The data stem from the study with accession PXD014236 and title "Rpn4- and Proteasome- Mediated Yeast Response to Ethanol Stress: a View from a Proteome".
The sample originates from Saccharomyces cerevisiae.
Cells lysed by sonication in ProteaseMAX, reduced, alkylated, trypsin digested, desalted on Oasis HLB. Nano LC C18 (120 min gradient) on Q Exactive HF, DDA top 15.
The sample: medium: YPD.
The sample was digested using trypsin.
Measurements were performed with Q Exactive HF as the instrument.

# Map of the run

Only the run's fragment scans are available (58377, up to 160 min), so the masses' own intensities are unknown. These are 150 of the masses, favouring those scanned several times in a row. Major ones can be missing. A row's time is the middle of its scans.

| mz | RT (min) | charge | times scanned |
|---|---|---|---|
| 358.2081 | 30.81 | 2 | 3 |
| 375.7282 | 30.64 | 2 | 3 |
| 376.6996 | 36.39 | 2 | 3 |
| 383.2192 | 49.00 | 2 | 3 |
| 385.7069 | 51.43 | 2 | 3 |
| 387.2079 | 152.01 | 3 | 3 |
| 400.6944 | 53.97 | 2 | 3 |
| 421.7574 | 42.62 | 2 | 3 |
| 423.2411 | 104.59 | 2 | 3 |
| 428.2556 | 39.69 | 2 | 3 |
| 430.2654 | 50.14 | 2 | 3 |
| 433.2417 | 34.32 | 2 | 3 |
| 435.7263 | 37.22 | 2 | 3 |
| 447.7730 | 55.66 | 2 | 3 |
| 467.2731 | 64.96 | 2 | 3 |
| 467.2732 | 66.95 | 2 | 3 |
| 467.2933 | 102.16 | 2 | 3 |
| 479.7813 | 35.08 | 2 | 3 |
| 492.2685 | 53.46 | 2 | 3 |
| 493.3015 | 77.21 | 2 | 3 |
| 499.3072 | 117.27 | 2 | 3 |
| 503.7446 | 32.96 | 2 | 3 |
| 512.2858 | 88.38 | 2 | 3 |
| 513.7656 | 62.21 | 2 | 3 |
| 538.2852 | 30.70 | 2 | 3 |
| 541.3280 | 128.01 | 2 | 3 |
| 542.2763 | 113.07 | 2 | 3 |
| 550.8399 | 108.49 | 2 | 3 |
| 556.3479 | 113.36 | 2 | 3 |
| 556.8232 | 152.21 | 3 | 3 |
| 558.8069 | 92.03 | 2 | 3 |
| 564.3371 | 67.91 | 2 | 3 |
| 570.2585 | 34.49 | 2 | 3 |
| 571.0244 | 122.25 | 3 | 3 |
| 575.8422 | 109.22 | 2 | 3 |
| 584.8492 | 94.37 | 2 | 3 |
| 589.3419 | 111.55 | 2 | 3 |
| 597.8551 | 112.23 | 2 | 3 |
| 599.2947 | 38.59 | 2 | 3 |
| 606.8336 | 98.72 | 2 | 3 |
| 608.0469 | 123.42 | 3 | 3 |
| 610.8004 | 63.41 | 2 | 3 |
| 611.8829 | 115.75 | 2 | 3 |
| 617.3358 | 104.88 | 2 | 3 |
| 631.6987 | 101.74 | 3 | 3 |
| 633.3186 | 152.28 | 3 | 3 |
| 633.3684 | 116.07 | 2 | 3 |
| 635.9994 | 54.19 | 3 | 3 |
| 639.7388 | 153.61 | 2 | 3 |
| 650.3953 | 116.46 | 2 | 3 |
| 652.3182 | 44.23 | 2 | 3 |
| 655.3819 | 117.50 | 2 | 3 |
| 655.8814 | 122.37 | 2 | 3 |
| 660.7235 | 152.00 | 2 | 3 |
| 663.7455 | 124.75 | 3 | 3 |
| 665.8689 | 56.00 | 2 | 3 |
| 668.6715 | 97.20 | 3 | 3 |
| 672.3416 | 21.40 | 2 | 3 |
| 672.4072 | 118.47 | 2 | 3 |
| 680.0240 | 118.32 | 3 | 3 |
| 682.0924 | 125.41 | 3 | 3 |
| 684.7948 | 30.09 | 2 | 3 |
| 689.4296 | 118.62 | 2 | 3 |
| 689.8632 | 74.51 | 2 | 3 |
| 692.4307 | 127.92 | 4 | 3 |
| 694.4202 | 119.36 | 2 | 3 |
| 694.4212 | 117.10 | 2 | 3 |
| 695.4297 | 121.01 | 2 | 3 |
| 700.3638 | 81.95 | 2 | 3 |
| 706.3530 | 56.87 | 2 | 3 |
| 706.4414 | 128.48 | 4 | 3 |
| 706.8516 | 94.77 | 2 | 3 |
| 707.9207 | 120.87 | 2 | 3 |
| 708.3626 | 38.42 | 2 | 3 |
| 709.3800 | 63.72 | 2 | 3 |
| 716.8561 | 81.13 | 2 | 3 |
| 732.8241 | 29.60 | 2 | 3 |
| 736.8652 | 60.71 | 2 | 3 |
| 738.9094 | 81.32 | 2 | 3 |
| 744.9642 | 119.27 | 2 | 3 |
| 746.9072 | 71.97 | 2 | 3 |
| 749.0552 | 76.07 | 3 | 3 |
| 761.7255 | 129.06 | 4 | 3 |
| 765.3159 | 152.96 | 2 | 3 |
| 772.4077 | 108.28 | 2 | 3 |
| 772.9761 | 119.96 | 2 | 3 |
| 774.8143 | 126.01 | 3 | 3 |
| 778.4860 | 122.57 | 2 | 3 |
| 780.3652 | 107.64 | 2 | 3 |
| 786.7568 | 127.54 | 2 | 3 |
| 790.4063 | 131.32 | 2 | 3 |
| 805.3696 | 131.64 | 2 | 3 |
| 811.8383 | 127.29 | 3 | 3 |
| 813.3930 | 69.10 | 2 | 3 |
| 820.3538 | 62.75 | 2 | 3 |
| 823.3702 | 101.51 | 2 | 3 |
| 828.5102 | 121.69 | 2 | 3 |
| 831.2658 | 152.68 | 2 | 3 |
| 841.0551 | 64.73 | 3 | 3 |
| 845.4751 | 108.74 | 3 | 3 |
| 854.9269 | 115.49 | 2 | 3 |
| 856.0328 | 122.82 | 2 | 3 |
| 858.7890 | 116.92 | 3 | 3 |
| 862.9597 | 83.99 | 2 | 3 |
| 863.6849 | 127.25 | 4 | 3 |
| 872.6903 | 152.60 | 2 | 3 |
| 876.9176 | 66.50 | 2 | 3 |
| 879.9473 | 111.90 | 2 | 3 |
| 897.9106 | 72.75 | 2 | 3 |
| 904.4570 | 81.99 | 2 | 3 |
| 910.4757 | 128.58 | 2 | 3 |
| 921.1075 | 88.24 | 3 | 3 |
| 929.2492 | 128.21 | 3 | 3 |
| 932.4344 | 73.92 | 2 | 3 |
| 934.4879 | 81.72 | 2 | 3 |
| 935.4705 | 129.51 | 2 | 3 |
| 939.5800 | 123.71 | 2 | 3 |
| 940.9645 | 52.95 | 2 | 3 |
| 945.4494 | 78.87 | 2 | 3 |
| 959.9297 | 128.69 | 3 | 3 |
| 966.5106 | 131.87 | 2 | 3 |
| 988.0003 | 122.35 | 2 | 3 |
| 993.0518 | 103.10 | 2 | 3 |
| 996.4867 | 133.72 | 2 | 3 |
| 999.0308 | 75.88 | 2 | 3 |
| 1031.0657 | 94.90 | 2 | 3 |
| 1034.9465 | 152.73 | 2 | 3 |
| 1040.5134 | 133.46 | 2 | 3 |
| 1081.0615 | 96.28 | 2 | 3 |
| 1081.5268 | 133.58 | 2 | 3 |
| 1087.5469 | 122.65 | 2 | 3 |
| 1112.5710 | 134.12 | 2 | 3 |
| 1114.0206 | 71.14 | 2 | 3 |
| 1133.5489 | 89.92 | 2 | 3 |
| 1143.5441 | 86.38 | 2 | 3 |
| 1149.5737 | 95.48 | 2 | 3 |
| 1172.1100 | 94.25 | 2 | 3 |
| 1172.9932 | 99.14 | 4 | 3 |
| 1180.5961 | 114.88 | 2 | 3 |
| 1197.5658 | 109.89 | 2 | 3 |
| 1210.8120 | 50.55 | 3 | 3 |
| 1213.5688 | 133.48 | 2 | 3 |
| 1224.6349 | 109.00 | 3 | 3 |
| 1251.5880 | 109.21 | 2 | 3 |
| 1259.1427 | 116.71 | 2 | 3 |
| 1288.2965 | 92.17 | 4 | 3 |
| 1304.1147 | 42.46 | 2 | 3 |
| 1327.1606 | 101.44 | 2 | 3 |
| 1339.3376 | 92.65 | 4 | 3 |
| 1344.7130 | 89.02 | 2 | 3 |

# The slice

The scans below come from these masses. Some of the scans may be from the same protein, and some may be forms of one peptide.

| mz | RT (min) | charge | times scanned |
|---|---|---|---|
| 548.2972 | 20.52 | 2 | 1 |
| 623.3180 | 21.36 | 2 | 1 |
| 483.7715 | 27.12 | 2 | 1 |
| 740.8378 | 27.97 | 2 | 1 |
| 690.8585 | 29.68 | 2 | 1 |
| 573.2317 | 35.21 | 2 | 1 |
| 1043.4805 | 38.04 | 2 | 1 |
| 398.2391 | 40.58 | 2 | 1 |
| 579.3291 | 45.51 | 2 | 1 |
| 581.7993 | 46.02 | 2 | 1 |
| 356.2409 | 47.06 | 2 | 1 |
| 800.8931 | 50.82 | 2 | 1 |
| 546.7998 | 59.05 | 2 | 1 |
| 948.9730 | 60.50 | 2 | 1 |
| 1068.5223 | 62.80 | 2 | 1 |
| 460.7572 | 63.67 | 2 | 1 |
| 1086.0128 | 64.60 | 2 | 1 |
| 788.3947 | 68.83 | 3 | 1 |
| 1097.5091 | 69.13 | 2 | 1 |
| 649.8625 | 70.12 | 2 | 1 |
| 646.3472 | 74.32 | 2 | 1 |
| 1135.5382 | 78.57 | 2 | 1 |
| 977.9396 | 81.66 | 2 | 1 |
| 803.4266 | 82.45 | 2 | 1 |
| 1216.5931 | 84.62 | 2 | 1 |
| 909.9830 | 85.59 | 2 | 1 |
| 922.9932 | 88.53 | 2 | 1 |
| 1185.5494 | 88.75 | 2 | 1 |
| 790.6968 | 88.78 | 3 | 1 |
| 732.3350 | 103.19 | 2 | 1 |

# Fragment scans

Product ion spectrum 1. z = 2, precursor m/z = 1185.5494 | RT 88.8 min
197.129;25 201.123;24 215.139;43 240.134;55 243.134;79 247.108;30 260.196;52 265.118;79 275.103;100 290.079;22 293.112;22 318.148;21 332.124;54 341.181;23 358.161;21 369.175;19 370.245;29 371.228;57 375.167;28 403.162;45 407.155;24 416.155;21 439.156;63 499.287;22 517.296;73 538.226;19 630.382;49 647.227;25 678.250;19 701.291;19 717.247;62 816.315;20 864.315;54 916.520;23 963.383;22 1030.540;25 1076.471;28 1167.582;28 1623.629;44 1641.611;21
Labelled peaks:
* 215.139 = int(EL-CO)
* 243.134 = int(EL)
* 260.196 = y2
* 265.118 = a2
* 275.103 = b2-H2O
* 293.112 = b2
* 332.124 = b3-H2O
* 358.161 = int(DEL)
* 370.245 = y3-H2O
* 371.228 = y3-NH3
* 403.162 = b4-H2O
* 407.155 = int(YGAD)
* 416.155 = int(DYH)
* 439.156 = int(HDAD)
* 499.287 = y4-H2O
* 517.296 = y4
* 630.382 = y5
* 647.227 = b6-H2O
* 1030.540 = y9
* 1623.629 = b14-H2O
* 1641.611 = b14
Call: EYGADELFDYHDADVIEQIK
Certainty: probable
Lower-ranked matches: none
Source protein: Uncharacterized protein YNL134C (YNL134C, P53912)

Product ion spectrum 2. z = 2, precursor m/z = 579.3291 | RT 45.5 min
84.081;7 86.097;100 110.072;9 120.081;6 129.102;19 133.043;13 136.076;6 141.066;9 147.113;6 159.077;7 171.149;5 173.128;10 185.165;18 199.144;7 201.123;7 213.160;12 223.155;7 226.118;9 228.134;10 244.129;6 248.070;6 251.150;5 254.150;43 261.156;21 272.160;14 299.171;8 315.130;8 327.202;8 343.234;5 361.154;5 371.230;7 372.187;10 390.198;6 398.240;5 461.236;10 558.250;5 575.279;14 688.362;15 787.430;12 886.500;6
Labelled peaks:
* 84.081 = imm(K-NH3)
* 86.097 = imm(L/I)
* 129.102 = y1-H2O
* 141.066 = b2-H2O
* 147.113 = y1
* 159.077 = b2
* 171.149 = int(VV-CO)
* 185.165 = int(IV-CO)
* 199.144 = int(VV)
* 213.160 = int(IV)
* 228.134 = int(IN)
* 244.129 = y2-NH3
* 254.150 = b3-H2O
* 261.156 = y2
* 272.160 = b3
* 299.171 = int(INA)
* 315.130 = int(NAE)
* 327.202 = int(VIN)
* 343.234 = a4
* 371.230 = b4
* 372.187 = y3-H2O
* 390.198 = y3
* 398.240 = int(VINA)
* 461.236 = y4
* 558.250 = y5-NH3
* 575.279 = y5
* 688.362 = y6
* 787.430 = y7
* 886.500 = y8
Call: GTIVVINAENK
Certainty: confident
Lower-ranked matches: none
Source protein: Translation machinery-associated protein 20 (TMA20, P89886)

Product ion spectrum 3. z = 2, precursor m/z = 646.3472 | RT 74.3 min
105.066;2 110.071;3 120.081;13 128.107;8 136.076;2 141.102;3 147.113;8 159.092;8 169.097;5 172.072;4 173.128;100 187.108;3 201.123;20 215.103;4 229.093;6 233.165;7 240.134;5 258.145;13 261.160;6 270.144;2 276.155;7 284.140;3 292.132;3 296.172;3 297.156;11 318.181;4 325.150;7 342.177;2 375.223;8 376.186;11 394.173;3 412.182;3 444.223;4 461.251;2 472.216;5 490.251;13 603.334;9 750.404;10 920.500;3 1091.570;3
Labelled peaks:
* 120.081 = imm(F)
* 147.113 = y1
* 172.072 = int(GN)
* 173.128 = a2
* 187.108 = int(DV-CO)
* 201.123 = b2
* 215.103 = int(DV)
* 229.093 = int(GNG)
* 233.165 = int(LF-CO)
* 240.134 = b3-H2O
* 258.145 = b3
* 261.160 = int(LF)
* 276.155 = y2
* 318.181 = int(GLF)
* 342.177 = int(IGNG)
* 375.223 = y3
* 376.186 = int(FID)
* 412.182 = b5-NH3
* 490.251 = y4
* 603.334 = y5
* 750.404 = y6
* 920.500 = y8
* 1091.570 = y10
Call: SIGNGLFIDVEK
Certainty: confident
Lower-ranked matches: none
Source protein: Dihydroorotate dehydrogenase (fumarate) (URA1, P28272)

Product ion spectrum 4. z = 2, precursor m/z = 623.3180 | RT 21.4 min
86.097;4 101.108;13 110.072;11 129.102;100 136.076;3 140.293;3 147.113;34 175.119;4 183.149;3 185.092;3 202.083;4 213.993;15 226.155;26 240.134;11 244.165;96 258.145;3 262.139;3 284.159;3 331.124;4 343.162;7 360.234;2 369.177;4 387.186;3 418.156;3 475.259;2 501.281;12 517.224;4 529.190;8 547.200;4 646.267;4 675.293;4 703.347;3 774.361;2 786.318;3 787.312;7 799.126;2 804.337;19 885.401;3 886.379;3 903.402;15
Labelled peaks:
* 101.108 = a1
* 129.102 = y1-H2O
* 147.113 = y1
* 202.083 = int(SN)
* 226.155 = y2-H2O
* 240.134 = b2-H2O
* 244.165 = y2
* 258.145 = b2
* 331.124 = int(SNE)
* 343.162 = int(NEV)
* 369.177 = b3-H2O
* 387.186 = b3
* 418.156 = int(ESSN)
* 675.293 = b6
* 786.318 = b7-H2O
* 787.312 = b7-NH3
* 804.337 = b7
* 885.401 = b8-H2O
* 886.379 = b8-NH3
* 903.402 = b8
Call: KEESSNEVVPK
Certainty: confident
Lower-ranked matches: none
Source protein: FACT complex subunit POB3 (POB3, Q04636)

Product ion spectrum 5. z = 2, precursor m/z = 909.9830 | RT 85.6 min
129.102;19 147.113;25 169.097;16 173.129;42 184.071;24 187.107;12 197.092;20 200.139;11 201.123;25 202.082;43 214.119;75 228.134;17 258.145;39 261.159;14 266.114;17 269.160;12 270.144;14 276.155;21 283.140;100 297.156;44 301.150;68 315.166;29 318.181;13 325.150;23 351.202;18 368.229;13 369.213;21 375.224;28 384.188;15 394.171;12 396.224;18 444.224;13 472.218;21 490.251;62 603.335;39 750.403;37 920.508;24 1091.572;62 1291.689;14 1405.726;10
Relative to scan 3, the neutral mass is about 527.27 Da heavier. The peaks in common include scan 3's y1, y2, y3, y4, y5, y6, y8 and y10.
Labelled peaks:
* 129.102 = y1-H2O
* 147.113 = y1
* 173.129 = int(SI-CO)
* 184.071 = int(NS-H2O)
* 197.092 = b2-NH3
* 200.139 = int(IN-CO)
* 201.123 = int(SI)
* 202.082 = int(NS)
* 214.119 = b2
* 228.134 = int(IN)
* 258.145 = y2-H2O
* 261.159 = int(LF)
* 276.155 = y2
* 283.140 = b3-H2O
* 297.156 = int(NSI-H2O)
* 301.150 = b3
* 315.166 = int(NSI)
* 318.181 = int(GLF)
* 375.224 = y3
* 396.224 = b4-H2O
* 490.251 = y4
* 603.335 = y5
* 750.403 = y6
* 920.508 = y8
* 1091.572 = y10
* 1291.689 = y12
* 1405.726 = y13
Call: VNSINSIGNGLFIDVEK
Certainty: confident
Lower-ranked matches: none
Source protein: Dihydroorotate dehydrogenase (fumarate) (URA1, P28272)

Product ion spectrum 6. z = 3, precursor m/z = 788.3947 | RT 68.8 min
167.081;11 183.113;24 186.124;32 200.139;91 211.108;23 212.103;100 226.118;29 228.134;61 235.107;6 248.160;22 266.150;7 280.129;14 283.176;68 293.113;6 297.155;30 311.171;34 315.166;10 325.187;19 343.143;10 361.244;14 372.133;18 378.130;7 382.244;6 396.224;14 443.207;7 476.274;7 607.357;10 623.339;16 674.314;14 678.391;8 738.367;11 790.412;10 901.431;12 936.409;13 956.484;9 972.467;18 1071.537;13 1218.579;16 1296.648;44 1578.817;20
Labelled peaks:
* 186.124 = int(GK)
* 200.139 = a2
* 211.108 = b2-NH3
* 212.103 = int(PN)
* 226.118 = int(PQ)
* 228.134 = b2
* 235.107 = int(AY)
* 248.160 = y2
* 283.176 = int(PGK)
* 297.155 = b3-H2O
* 311.171 = int(PNV)
* 315.166 = b3
* 325.187 = int(PQV)
* 361.244 = y3
* 372.133 = int(C[Carbamidomethyl]PN)
* 378.130 = int(DFD)
* 382.244 = int(VPGK)
* 396.224 = int(PQVA)
* 476.274 = y4
* 607.357 = int(PGKPQV)
* 623.339 = y5
* 674.314 = int(PQVAYD)
* 738.367 = y6
* 901.431 = y7
* 972.467 = y8
* 1071.537 = y9
* 1296.648 = y11
* 1578.817 = y14
Call: NLSC[Carbamidomethyl]PNVPGKPQVAYDFDLTK
Certainty: confident
Lower-ranked matches: none
Source protein: Dihydroorotate dehydrogenase (fumarate) (URA1, P28272)

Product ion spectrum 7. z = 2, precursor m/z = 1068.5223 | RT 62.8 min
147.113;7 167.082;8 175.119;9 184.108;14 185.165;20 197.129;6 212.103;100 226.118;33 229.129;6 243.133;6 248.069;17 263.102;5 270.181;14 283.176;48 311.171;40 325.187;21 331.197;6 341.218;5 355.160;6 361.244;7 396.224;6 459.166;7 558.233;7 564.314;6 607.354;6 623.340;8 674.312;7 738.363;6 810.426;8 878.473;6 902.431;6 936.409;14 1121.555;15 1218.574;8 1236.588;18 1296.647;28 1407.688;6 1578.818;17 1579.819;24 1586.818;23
Against scan 6, the neutral mass is about 227.13 Da lighter. The peaks in common include scan 6's y3, y5, y6, y11 and y14.
Labelled peaks:
* 147.113 = y1
* 248.069 = b2
* 361.244 = y3
* 459.166 = b4
* 558.233 = b5
* 623.340 = y5
* 738.363 = y6
* 1296.647 = y11
* 1578.818 = y14
* 1579.819 = y14 13C
Call: SC[Carbamidomethyl]PNVPGKPQVAYDFDLTK
Certainty: probable
Lower-ranked matches: none
Source protein: Dihydroorotate dehydrogenase (fumarate) (URA1, P28272)

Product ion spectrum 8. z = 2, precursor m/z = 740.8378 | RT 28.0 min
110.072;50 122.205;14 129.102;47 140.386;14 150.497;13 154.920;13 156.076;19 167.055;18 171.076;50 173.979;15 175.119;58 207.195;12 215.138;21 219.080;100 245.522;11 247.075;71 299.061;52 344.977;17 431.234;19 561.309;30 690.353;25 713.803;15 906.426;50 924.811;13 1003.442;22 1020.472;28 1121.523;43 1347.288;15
Labelled peaks:
* 175.119 = y1
* 215.138 = int(LT)
* 219.080 = a2
* 247.075 = b2
* 561.309 = y5
* 690.353 = y6
* 906.426 = y8
* 1003.442 = y9-NH3
* 1020.472 = y9
* 1121.523 = y10
Call: DMLTNSEEGSNKR
Certainty: confident
Lower-ranked matches: none
Source protein: ATP-dependent (S)-NAD(P)H-hydrate dehydratase (NNR2, P36059)

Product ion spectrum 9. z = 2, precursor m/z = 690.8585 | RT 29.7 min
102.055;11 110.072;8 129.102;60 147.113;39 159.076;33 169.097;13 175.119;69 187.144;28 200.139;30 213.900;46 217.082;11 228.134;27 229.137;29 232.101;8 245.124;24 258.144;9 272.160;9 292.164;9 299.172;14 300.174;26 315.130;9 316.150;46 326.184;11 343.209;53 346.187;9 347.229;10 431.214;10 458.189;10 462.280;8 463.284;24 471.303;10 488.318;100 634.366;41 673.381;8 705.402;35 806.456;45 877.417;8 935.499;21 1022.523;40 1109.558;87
Labelled peaks:
* 102.055 = imm(E)
* 159.076 = b2
* 169.097 = int(PA)
* 175.119 = y1
* 217.082 = int(SE)
* 272.160 = b3
* 292.164 = int(YK)
* 326.184 = y3-NH3
* 343.209 = y3
* 471.303 = y4
* 634.366 = y5
* 705.402 = y6
* 806.456 = y7
* 935.499 = y8
* 1022.523 = y9
* 1109.558 = y10
Call: SAISSETAYKPAR
Certainty: confident
Lower-ranked matches: none
Source protein: Uncharacterized protein YNL134C (YNL134C, P53912)

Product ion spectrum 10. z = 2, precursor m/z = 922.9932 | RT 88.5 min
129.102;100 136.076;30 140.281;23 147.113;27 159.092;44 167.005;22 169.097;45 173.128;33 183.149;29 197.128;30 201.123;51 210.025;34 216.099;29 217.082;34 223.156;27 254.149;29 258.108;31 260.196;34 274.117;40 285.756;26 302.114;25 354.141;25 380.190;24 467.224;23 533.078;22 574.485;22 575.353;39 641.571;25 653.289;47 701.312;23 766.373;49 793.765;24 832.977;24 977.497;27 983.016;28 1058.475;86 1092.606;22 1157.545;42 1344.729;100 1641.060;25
Labelled peaks:
* 129.102 = y1-H2O
* 136.076 = imm(Y)
* 147.113 = y1
* 260.196 = y2
* 354.141 = int(SEH)
* 380.190 = int(EHL)
* 467.224 = int(SEHL)
* 575.353 = y5
* 653.289 = b6
* 766.373 = b7
* 1058.475 = b9
* 1157.545 = b10
Call: LADSEHLYEVLPAFIK
Certainty: probable
Lower-ranked matches: none
Source protein: UBA domain-containing protein RUP1 (RUP1, Q12242)

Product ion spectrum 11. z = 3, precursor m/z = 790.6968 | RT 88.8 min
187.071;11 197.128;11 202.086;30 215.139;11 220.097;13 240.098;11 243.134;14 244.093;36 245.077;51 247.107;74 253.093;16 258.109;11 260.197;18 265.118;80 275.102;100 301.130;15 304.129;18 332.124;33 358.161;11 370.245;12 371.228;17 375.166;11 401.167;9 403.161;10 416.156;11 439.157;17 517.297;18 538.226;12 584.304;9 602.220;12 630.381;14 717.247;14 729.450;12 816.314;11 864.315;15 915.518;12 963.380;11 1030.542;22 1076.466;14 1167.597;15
Same neutral mass as scan 1, in a different charge state and at about the same time. Recurring here: that scan's y2, y4, y5 and y9.
Labelled peaks:
* 187.071 = int(AD)
* 215.139 = int(EL-CO)
* 240.098 = int(EQ-H2O)
* 243.134 = int(EL)
* 244.093 = int(GAD)
* 245.077 = int(DE)
* 253.093 = int(HD)
* 258.109 = int(EQ)
* 260.197 = y2
* 265.118 = a2
* 275.102 = b2-H2O
* 301.130 = int(YH)
* 332.124 = b3-H2O
* 358.161 = int(DEL)
* 370.245 = y3-H2O
* 371.228 = y3-NH3
* 401.167 = int(DADV)
* 403.161 = b4-H2O
* 416.156 = int(DYH)
* 439.157 = int(HDAD)
* 517.297 = y4
* 584.304 = y10++
* 630.381 = y5
* 729.450 = y6
* 915.518 = y8
* 1030.542 = y9
* 1167.597 = y10
Call: EYGADELFDYHDADVIEQIK
Certainty: probable
Lower-ranked matches: none
Source protein: Uncharacterized protein YNL134C (YNL134C, P53912)

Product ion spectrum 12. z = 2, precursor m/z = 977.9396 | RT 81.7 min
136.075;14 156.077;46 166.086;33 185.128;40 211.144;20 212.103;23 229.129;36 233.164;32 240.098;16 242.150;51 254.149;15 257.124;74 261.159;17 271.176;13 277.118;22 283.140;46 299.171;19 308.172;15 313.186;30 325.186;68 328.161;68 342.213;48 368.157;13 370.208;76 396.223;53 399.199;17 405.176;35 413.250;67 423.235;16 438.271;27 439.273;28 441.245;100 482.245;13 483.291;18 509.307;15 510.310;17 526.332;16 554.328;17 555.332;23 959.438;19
Labelled peaks:
* 136.075 = imm(Y)
* 156.077 = y1
* 233.164 = a2
* 261.159 = b2
* 399.199 = y4
* 959.438 = y9
Call: FLNNTYENPFMNASGVH
Certainty: possible
Lower-ranked matches: none
Source protein: Dihydroorotate dehydrogenase (fumarate) (URA1, P28272), if the peptide is right

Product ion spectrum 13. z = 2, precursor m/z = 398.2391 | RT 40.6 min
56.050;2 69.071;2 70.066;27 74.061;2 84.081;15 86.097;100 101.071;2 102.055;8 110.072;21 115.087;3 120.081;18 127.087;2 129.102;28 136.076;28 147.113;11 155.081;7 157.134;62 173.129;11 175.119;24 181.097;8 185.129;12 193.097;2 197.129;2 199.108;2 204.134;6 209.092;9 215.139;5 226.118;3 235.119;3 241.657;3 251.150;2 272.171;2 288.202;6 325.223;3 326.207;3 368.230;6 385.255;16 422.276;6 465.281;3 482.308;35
Labelled peaks:
* 70.066 = imm(P)
* 86.097 = imm(L/I)
* 102.055 = imm(E)
* 157.134 = a2
* 175.119 = y1
* 185.129 = b2
* 241.657 = y4++
* 288.202 = y2
* 368.230 = y3-NH3
* 385.255 = y3
* 465.281 = y4-NH3
* 482.308 = y4
Call: AIEPPLR
Certainty: confident
Lower-ranked matches: none
Source protein: FACT complex subunit POB3 (POB3, Q04636)

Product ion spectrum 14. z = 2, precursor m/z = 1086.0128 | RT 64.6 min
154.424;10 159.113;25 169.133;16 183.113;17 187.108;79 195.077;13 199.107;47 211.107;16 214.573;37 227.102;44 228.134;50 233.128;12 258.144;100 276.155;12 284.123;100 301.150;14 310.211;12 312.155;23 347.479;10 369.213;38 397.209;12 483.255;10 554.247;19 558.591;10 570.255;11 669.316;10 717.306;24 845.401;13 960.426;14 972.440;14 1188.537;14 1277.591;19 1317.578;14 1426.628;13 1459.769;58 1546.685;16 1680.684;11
Labelled peaks:
* 211.107 = b2-NH3
* 228.134 = b2
* 258.144 = y2-H2O
* 276.155 = y2
* 284.123 = int(PEG)
* 397.209 = int(PEGL)
* 554.247 = y4
* 570.255 = int(DKYY)
* 717.306 = y5
* 845.401 = y6
* 960.426 = y7
* 1188.537 = y9
* 1317.578 = y10
* 1546.685 = y12
Call: LNPEGLTQEEVDKYYDEK selected as M+1
Certainty: confident
Lower-ranked matches: none
Source protein: Phosphatidylinositol transfer protein SFH5 (SFH5, P47008)

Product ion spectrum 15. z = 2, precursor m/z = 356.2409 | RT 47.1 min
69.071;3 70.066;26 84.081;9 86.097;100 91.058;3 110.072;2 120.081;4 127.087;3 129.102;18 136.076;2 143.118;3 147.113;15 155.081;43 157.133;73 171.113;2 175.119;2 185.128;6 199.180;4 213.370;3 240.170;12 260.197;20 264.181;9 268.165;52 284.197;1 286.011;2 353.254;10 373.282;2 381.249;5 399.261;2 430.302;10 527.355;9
Labelled peaks:
* 70.066 = imm(P)
* 84.081 = imm(K-NH3)
* 86.097 = imm(L/I)
* 127.087 = int(PG-CO)
* 129.102 = y1-H2O
* 143.118 = int(GI-CO)
* 147.113 = y1
* 155.081 = int(PG)
* 157.133 = a2
* 171.113 = int(GI)
* 185.128 = b2
* 260.197 = y2
* 264.181 = y5++
* 268.165 = int(IPG)
* 284.197 = int(GII)
* 373.282 = y3
* 381.249 = int(IPGI)
* 430.302 = y4
* 527.355 = y5
Call: AIPGIIK
Certainty: confident
Lower-ranked matches: none
Source protein: Phosphatidylinositol transfer protein SFH5 (SFH5, P47008)

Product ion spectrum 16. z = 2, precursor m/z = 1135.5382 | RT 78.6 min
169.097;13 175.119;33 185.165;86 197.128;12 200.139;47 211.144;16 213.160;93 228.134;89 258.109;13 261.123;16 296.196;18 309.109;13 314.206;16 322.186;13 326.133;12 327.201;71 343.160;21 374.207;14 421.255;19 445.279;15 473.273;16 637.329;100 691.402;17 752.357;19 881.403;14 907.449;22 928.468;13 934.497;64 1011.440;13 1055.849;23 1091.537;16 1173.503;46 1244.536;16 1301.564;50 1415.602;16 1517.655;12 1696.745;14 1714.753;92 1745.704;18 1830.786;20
Labelled peaks:
* 175.119 = y1
* 185.165 = a2
* 200.139 = int(IN-CO)
* 213.160 = b2
* 228.134 = int(IN)
* 322.186 = y2
* 327.201 = b3
* 343.160 = int(NID)
* 421.255 = y3
* 637.329 = y5
* 752.357 = y6
* 881.403 = y7
* 1173.503 = y9
* 1244.536 = y10
* 1301.564 = y11
* 1415.602 = y12
* 1696.745 = y15-H2O
* 1714.753 = y15
* 1830.786 = b17-H2O
Call: VINIDPTTNGAYEEDSEVFR selected as M+1
Certainty: confident
Lower-ranked matches: none
Source protein: Silent chromatin protein ESC1 (ESC1, Q03661)

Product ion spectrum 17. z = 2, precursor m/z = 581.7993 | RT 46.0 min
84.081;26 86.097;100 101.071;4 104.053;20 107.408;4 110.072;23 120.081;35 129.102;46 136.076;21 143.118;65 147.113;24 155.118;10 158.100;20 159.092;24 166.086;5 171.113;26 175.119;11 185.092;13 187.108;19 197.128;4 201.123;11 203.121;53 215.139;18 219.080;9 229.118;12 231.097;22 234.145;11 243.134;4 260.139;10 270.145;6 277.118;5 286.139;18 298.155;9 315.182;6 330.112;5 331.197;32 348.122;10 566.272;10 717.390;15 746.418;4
Labelled peaks:
* 84.081 = imm(K-NH3)
* 86.097 = imm(L/I)
* 104.053 = imm(M)
* 129.102 = y1-H2O
* 143.118 = a2
* 147.113 = y1
* 159.092 = imm(W)
* 171.113 = b2
* 185.092 = int(PS)
* 201.123 = int(LD-CO)
* 229.118 = int(LD)
* 234.145 = y2
* 286.139 = b3
* 315.182 = int(WK)
* 330.112 = int(DMT-H2O)
* 331.197 = y3
* 348.122 = int(DMT)
* 746.418 = y6
Call: GLDMTWKPSK
Certainty: confident
Lower-ranked matches: none
Source protein: Uncharacterized protein YNL134C (YNL134C, P53912)

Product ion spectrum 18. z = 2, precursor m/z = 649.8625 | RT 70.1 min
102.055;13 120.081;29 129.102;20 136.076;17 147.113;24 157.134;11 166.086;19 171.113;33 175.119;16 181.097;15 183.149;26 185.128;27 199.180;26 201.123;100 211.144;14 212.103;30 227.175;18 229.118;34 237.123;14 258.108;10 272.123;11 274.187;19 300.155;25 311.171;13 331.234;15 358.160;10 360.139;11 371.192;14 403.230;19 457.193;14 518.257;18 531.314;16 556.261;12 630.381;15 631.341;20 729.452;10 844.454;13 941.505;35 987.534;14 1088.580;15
Labelled peaks:
* 102.055 = imm(E)
* 129.102 = y1-H2O
* 147.113 = y1
* 183.149 = a2
* 211.144 = b2
* 331.234 = y3
* 531.314 = y5
* 630.381 = y6
* 729.452 = y7
* 987.534 = y9
* 1088.580 = y10
Call: IPTEEVVAEALK
Certainty: confident
Lower-ranked matches: none
Source protein: UBA domain-containing protein RUP1 (RUP1, Q12242)

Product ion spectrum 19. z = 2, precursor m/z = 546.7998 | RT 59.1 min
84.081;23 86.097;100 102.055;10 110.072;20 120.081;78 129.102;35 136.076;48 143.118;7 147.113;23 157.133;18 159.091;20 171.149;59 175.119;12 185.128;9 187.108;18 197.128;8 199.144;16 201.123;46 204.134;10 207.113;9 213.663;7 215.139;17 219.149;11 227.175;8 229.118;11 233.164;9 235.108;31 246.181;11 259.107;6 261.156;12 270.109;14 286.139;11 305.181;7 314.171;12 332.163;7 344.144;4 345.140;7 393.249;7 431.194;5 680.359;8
Labelled peaks:
* 84.081 = imm(K-NH3)
* 102.055 = imm(E)
* 120.081 = imm(F)
* 129.102 = y1-H2O
* 147.113 = y1
* 171.149 = a2
* 199.144 = b2
* 246.181 = y2
* 286.139 = int(DVA)
* 314.171 = b3
* 393.249 = y3
* 680.359 = y6
Call: VVDVAESFVK
Certainty: confident
Lower-ranked matches: none
Source protein: Silent chromatin protein ESC1 (ESC1, Q03661)

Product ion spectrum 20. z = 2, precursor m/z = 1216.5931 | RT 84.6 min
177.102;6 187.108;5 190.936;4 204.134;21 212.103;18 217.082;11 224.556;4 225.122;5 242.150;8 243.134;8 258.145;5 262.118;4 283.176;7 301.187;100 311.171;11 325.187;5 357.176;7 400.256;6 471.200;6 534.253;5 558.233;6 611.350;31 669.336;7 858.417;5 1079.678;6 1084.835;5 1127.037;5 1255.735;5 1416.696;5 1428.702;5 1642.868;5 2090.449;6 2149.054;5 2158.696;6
Labelled peaks:
* 187.108 = y2-NH3
* 204.134 = y2
* 212.103 = int(PN)
* 217.082 = int(SE)
* 225.122 = b2-NH3
* 242.150 = b2
* 243.134 = int(EL)
* 262.118 = int(FN)
* 283.176 = y3-H2O
* 301.187 = y3
* 311.171 = int(PNV)
* 357.176 = b3
* 400.256 = y4
* 471.200 = int(C[Carbamidomethyl]PNV)
* 611.350 = y6
* 858.417 = y8
* 1428.702 = y13
Call: IQDSEFNGITELNLSC[Carbamidomethyl]PNVPGK
Certainty: probable
Lower-ranked matches: none
Source protein: Dihydroorotate dehydrogenase (fumarate) (URA1, P28272)

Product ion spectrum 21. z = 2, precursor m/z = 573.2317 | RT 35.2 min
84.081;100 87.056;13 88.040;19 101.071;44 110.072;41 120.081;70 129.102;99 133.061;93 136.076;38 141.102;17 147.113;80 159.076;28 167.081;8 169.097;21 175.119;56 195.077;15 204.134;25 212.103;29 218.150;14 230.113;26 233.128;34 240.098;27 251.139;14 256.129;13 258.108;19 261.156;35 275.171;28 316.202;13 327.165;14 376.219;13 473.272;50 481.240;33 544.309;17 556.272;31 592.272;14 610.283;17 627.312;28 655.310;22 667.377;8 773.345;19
Labelled peaks:
* 84.081 = imm(K-NH3)
* 88.040 = a1
* 129.102 = y1-H2O
* 136.076 = imm(Y)
* 147.113 = y1
* 204.134 = y2
* 261.156 = y3
* 481.240 = y5
* 592.272 = y6-H2O
* 610.283 = y6
* 773.345 = y7
Call: DC[Carbamidomethyl]PYEGYGGK
Certainty: confident
Lower-ranked matches: none
Source protein: Phosphatidylinositol transfer protein SFH5 (SFH5, P47008)

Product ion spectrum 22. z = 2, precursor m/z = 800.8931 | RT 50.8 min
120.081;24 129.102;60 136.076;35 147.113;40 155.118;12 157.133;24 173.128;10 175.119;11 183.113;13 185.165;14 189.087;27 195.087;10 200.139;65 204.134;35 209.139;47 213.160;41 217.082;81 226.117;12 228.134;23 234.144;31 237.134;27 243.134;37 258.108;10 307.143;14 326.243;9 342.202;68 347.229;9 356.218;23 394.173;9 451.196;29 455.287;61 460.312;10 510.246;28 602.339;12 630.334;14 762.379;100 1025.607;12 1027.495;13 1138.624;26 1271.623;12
Labelled peaks:
* 120.081 = imm(F)
* 129.102 = y1-H2O
* 147.113 = y1
* 189.087 = a2
* 217.082 = b2
* 307.143 = y2
* 394.173 = y3
* 451.196 = y4
* 510.246 = b10-H2O++
* 762.379 = y7
* 1027.495 = y10
* 1271.623 = y12
Call: SELPFAGHPTIGSC[Carbamidomethyl]K
Certainty: confident
Lower-ranked matches: none
Source protein: Uncharacterized isomerase YHI9 (YHI9, P38765)

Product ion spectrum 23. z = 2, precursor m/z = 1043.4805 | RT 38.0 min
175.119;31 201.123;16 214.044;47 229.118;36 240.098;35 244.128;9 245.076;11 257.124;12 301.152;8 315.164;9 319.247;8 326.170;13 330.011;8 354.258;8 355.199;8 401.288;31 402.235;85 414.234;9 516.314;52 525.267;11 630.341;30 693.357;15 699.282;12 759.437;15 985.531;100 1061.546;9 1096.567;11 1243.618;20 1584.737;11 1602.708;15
Labelled peaks:
* 175.119 = y1
* 201.123 = a2
* 229.118 = b2
* 244.128 = int(KD)
* 245.076 = int(DE)
* 257.124 = int(QQ)
* 355.199 = int(PEK)
* 401.288 = y3
* 516.314 = y4
* 759.437 = y6
* 985.531 = y8
* 1096.567 = y9-H2O
* 1243.618 = y10
Call: VEQQENDEEPEKDDIIR
Certainty: probable
Lower-ranked matches: none
Source protein: Silent chromatin protein ESC1 (ESC1, Q03661)

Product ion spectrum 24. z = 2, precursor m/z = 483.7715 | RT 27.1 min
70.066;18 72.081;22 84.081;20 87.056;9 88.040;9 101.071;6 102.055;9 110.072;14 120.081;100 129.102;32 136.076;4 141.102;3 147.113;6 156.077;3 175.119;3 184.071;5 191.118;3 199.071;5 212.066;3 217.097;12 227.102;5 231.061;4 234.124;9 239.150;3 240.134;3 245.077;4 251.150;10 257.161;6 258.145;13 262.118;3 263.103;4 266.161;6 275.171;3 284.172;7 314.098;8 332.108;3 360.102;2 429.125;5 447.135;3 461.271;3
Labelled peaks:
* 72.081 = imm(V)
* 84.081 = imm(K-NH3)
* 87.056 = a1
* 102.055 = imm(E)
* 110.072 = imm(H)
* 129.102 = y1-H2O
* 147.113 = y1
* 212.066 = b2-NH3
* 266.161 = y2-H2O
* 284.172 = y2
Call: NNEVLLHK
Certainty: probable
Lower-ranked matches: none
Source protein: Factor arrest protein 8 (FAR8, Q05040)

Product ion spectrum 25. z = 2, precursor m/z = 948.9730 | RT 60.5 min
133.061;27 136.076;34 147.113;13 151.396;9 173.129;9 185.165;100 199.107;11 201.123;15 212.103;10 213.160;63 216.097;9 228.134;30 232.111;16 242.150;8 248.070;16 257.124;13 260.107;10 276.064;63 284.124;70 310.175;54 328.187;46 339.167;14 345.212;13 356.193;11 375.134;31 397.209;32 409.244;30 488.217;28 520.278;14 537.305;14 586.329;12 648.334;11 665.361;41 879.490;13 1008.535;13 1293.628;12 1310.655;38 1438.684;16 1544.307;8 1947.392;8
Labelled peaks:
* 136.076 = imm(Y)
* 147.113 = y1
* 185.165 = a2
* 213.160 = b2
* 216.097 = int(NT)
* 228.134 = int(QV)
* 232.111 = int(C[Carbamidomethyl]V-CO)
* 242.150 = int(IQ)
* 248.070 = int(DC[Carbamidomethyl]-CO)
* 257.124 = int(QQ)
* 260.107 = int(C[Carbamidomethyl]V)
* 276.064 = int(DC[Carbamidomethyl])
* 310.175 = y2
* 328.187 = b3
* 356.193 = int(QQV)
* 375.134 = int(VDC[Carbamidomethyl])
* 409.244 = y3
* 488.217 = b4
* 520.278 = y4-NH3
* 537.305 = y4
* 648.334 = y5-NH3
* 665.361 = y5
* 879.490 = y7
* 1008.535 = y8
* 1293.628 = y11-NH3
* 1310.655 = y11
Call: LVDC[Carbamidomethyl]VSNTETIQQVYK
Certainty: confident
Lower-ranked matches: none
Source protein: Uncharacterized protein YNL134C (YNL134C, P53912)

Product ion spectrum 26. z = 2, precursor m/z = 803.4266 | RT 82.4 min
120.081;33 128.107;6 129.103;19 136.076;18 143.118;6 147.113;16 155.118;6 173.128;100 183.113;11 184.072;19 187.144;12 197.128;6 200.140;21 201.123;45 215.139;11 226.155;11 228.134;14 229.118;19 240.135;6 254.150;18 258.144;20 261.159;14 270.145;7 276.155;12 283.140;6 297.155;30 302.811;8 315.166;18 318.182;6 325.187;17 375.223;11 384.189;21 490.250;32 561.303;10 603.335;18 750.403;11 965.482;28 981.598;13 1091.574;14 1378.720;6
Relative to scan 5, this peptide measures about 213.11 Da lighter. Shared peaks include that scan's y1, y2, y3, y4, y5, y6 and y10.
Labelled peaks:
* 120.081 = imm(F)
* 129.103 = y1-H2O
* 147.113 = y1
* 173.128 = a2
* 183.113 = b2-H2O
* 200.140 = int(IN-CO)
* 201.123 = b2
* 228.134 = int(IN)
* 229.118 = int(ID)
* 258.144 = y2-H2O
* 261.159 = int(LF)
* 276.155 = y2
* 297.155 = b3-H2O
* 315.166 = b3
* 318.182 = int(GLF)
* 375.223 = y3
* 384.189 = b4-H2O
* 490.250 = y4
* 603.335 = y5
* 750.403 = y6
* 1091.574 = y10
Call: SINSIGNGLFIDVEK
Certainty: confident
Lower-ranked matches: none
Source protein: Dihydroorotate dehydrogenase (fumarate) (URA1, P28272)

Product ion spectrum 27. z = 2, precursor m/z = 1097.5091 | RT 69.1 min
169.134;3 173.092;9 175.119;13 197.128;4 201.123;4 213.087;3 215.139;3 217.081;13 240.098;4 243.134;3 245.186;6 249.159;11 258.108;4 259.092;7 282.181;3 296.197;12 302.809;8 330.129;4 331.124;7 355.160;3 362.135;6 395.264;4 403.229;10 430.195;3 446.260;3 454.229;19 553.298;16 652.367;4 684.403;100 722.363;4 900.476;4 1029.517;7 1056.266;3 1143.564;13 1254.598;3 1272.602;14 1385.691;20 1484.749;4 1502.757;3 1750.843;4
Labelled peaks:
* 175.119 = y1
* 213.087 = int(DP)
* 215.139 = int(LE-CO)
* 217.081 = b2
* 243.134 = int(LE)
* 282.181 = int(PAI)
* 331.124 = int(SEN)
* 362.135 = b3-H2O
* 403.229 = y3
* 430.195 = int(SENV)
* 684.403 = y6
* 900.476 = y8
* 1029.517 = y9
* 1143.564 = y10
* 1254.598 = y11-H2O
* 1272.602 = y11
* 1385.691 = y12
* 1484.749 = y13
Call: SEYSENVLENETDPAIVER
Certainty: confident
Lower-ranked matches: none
Source protein: Silent chromatin protein ESC1 (ESC1, Q03661)

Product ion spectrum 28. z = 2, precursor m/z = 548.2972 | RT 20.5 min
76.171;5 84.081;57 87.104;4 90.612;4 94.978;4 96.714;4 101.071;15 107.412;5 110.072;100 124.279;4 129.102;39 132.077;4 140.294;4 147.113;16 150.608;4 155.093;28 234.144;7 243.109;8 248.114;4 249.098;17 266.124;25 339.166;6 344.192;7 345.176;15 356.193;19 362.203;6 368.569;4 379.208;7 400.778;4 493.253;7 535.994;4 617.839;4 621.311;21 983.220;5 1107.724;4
Labelled peaks:
* 84.081 = imm(K-NH3)
* 101.071 = imm(Q)
* 110.072 = imm(H)
* 129.102 = y1-H2O
* 147.113 = y1
* 234.144 = y2
* 243.109 = int(NQ)
* 248.114 = b2-H2O
* 249.098 = b2-NH3
* 266.124 = b2
* 344.192 = y3-H2O
* 345.176 = y3-NH3
* 356.193 = int(QLN)
* 362.203 = y3
* 379.208 = b3
* 493.253 = b4
* 621.311 = b5
Call: HQLNQIQSK
Certainty: confident
Lower-ranked matches: none
Source protein: Factor arrest protein 8 (FAR8, Q05040)

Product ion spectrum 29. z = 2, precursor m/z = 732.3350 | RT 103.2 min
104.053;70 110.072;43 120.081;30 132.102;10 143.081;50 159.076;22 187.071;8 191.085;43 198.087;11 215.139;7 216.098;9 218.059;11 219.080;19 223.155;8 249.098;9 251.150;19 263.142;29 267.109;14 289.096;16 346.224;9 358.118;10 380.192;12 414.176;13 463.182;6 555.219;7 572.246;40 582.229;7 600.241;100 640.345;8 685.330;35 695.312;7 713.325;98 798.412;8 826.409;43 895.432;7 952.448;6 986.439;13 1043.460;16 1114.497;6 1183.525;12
Labelled peaks:
* 104.053 = imm(M)
* 110.072 = imm(H)
* 120.081 = imm(F)
* 132.102 = y1
* 159.076 = a2
* 187.071 = b2
* 191.085 = int(SM-CO)
* 198.087 = int(GAS-H2O)
* 216.098 = int(GAS)
* 218.059 = int(C[Carbamidomethyl]G)
* 219.080 = int(SM)
* 223.155 = int(HL-CO)
* 249.098 = int(EH-H2O)
* 251.150 = int(HL)
* 263.142 = y2
* 267.109 = int(EH)
* 289.096 = int(C[Carbamidomethyl]GA)
* 380.192 = int(EHL)
* 414.176 = int(FEH)
* 463.182 = b4
* 572.246 = a5
* 582.229 = b5-H2O
* 600.241 = b5
* 685.330 = a6
* 695.312 = b6-H2O
* 713.325 = b6
* 798.412 = a7
* 826.409 = b7
* 986.439 = b8
* 1043.460 = b9
* 1114.497 = b10
* 1183.525 = b11-H2O
Call: DAFEHLLC[Carbamidomethyl]GASML
Certainty: confident
Lower-ranked matches: none
Source protein: Dihydroorotate dehydrogenase (fumarate) (URA1, P28272)

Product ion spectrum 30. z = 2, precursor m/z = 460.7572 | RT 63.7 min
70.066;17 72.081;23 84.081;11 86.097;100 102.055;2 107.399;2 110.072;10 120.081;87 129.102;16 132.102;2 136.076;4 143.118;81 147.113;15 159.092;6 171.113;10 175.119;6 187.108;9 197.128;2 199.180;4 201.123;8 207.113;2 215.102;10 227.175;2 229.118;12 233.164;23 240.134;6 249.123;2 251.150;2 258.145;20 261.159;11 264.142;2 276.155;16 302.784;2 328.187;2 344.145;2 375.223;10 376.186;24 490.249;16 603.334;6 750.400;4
Relative to scan 3, this peptide measures about 371.18 Da lighter. Shared peaks include that scan's y1, y2, y3, y4, y5 and y6.
Labelled peaks:
* 72.081 = imm(V)
* 84.081 = imm(K-NH3)
* 86.097 = imm(L/I)
* 102.055 = imm(E)
* 120.081 = imm(F)
* 129.102 = y1-H2O
* 143.118 = a2
* 147.113 = y1
* 171.113 = b2
* 187.108 = int(DV-CO)
* 201.123 = int(ID-CO)
* 215.102 = int(DV)
* 229.118 = int(ID)
* 233.164 = int(LF-CO)
* 258.145 = y2-H2O
* 261.159 = int(LF)
* 276.155 = y2
* 328.187 = int(IDV)
* 344.145 = int(DVE)
* 375.223 = y3
* 376.186 = int(FID)
* 490.249 = y4
* 603.334 = y5
* 750.400 = y6
Call: GLFIDVEK
Certainty: confident
Lower-ranked matches: none
Source protein: Dihydroorotate dehydrogenase (fumarate) (URA1, P28272)

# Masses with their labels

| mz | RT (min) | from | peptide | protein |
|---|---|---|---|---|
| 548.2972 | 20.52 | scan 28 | HQLNQIQSK | FAR8 |
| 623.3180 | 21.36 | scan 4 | KEESSNEVVPK | POB3 |
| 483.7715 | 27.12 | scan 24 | NNEVLLHK | FAR8 |
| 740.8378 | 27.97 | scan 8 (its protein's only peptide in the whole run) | DMLTNSEEGSNKR | NNR2 (rests on one peptide) |
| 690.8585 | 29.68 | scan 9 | SAISSETAYKPAR | YNL134C |
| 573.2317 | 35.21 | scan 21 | DC[Carbamidomethyl]PYEGYGGK | SFH5 |
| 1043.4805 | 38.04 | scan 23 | VEQQENDEEPEKDDIIR | ESC1 |
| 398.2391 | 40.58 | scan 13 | AIEPPLR | POB3 |
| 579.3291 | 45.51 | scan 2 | GTIVVINAENK | TMA20 |
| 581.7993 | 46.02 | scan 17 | GLDMTWKPSK | YNL134C |
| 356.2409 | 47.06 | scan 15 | AIPGIIK | SFH5 |
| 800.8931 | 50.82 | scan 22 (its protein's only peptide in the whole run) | SELPFAGHPTIGSC[Carbamidomethyl]K | YHI9 (rests on one peptide) |
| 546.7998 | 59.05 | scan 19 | VVDVAESFVK | ESC1 |
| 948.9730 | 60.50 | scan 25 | LVDC[Carbamidomethyl]VSNTETIQQVYK | YNL134C |
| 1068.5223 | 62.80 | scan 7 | SC[Carbamidomethyl]PNVPGKPQVAYDFDLTK | URA1 |
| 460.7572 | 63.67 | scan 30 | GLFIDVEK | URA1 |
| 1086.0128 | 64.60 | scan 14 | LNPEGLTQEEVDKYYDEK selected as M+1 | SFH5 |
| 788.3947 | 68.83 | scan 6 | NLSC[Carbamidomethyl]PNVPGKPQVAYDFDLTK | URA1 |
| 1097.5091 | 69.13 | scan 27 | SEYSENVLENETDPAIVER | ESC1 |
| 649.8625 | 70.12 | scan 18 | IPTEEVVAEALK | RUP1 |
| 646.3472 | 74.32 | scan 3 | SIGNGLFIDVEK | URA1 |
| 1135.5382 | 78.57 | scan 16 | VINIDPTTNGAYEEDSEVFR selected as M+1 | ESC1 |
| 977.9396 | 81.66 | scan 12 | FLNNTYENPFMNASGVH (uncertain) | URA1, if the peptide is right |
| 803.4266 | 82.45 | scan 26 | SINSIGNGLFIDVEK | URA1 |
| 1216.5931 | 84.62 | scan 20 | IQDSEFNGITELNLSC[Carbamidomethyl]PNVPGK | URA1 |
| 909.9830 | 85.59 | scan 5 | VNSINSIGNGLFIDVEK | URA1 |
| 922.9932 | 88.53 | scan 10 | LADSEHLYEVLPAFIK | RUP1 |
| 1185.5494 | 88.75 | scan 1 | EYGADELFDYHDADVIEQIK | YNL134C |
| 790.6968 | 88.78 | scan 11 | EYGADELFDYHDADVIEQIK | YNL134C |
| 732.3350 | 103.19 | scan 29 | DAFEHLLC[Carbamidomethyl]GASML | URA1 |

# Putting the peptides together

- Scans 1, 9, 11, 17 and 25: 4 peptides of Uncharacterized protein YNL134C (YNL134C, P53912). These scans cover residues 110-122, 162-171, 218-237 and 246-261 of its 376 residues.
- Scans 3, 5, 6, 7, 20, 26, 29 and 30: 8 peptides of Dihydroorotate dehydrogenase (fumarate) (URA1, P28272). These scans cover residues 118-150, 192-208 and 259-271 of its 314 residues. Scan 12 may belong here too.
- Scans 4 and 13: 2 peptides of FACT complex subunit POB3 (POB3, Q04636). These scans cover residues 191-201 and 301-307 of its 552 residues.
- Scans 10 and 18: 2 peptides of UBA domain-containing protein RUP1 (RUP1, Q12242). These scans cover residues 274-289 and 607-618 of its 671 residues.
- Scans 14, 15 and 21: 3 peptides of Phosphatidylinositol transfer protein SFH5 (SFH5, P47008). These scans cover residues 18-24, 38-55 and 252-261 of its 294 residues.
- Scans 16, 19, 23 and 27: 4 peptides of Silent chromatin protein ESC1 (ESC1, Q03661). These scans cover residues 459-475, 489-507, 1160-1169 and 1239-1258 of its 1658 residues.
- Scans 24 and 28: 2 peptides of Factor arrest protein 8 (FAR8, Q05040). These scans cover residues 58-66 and 513-520 of its 523 residues.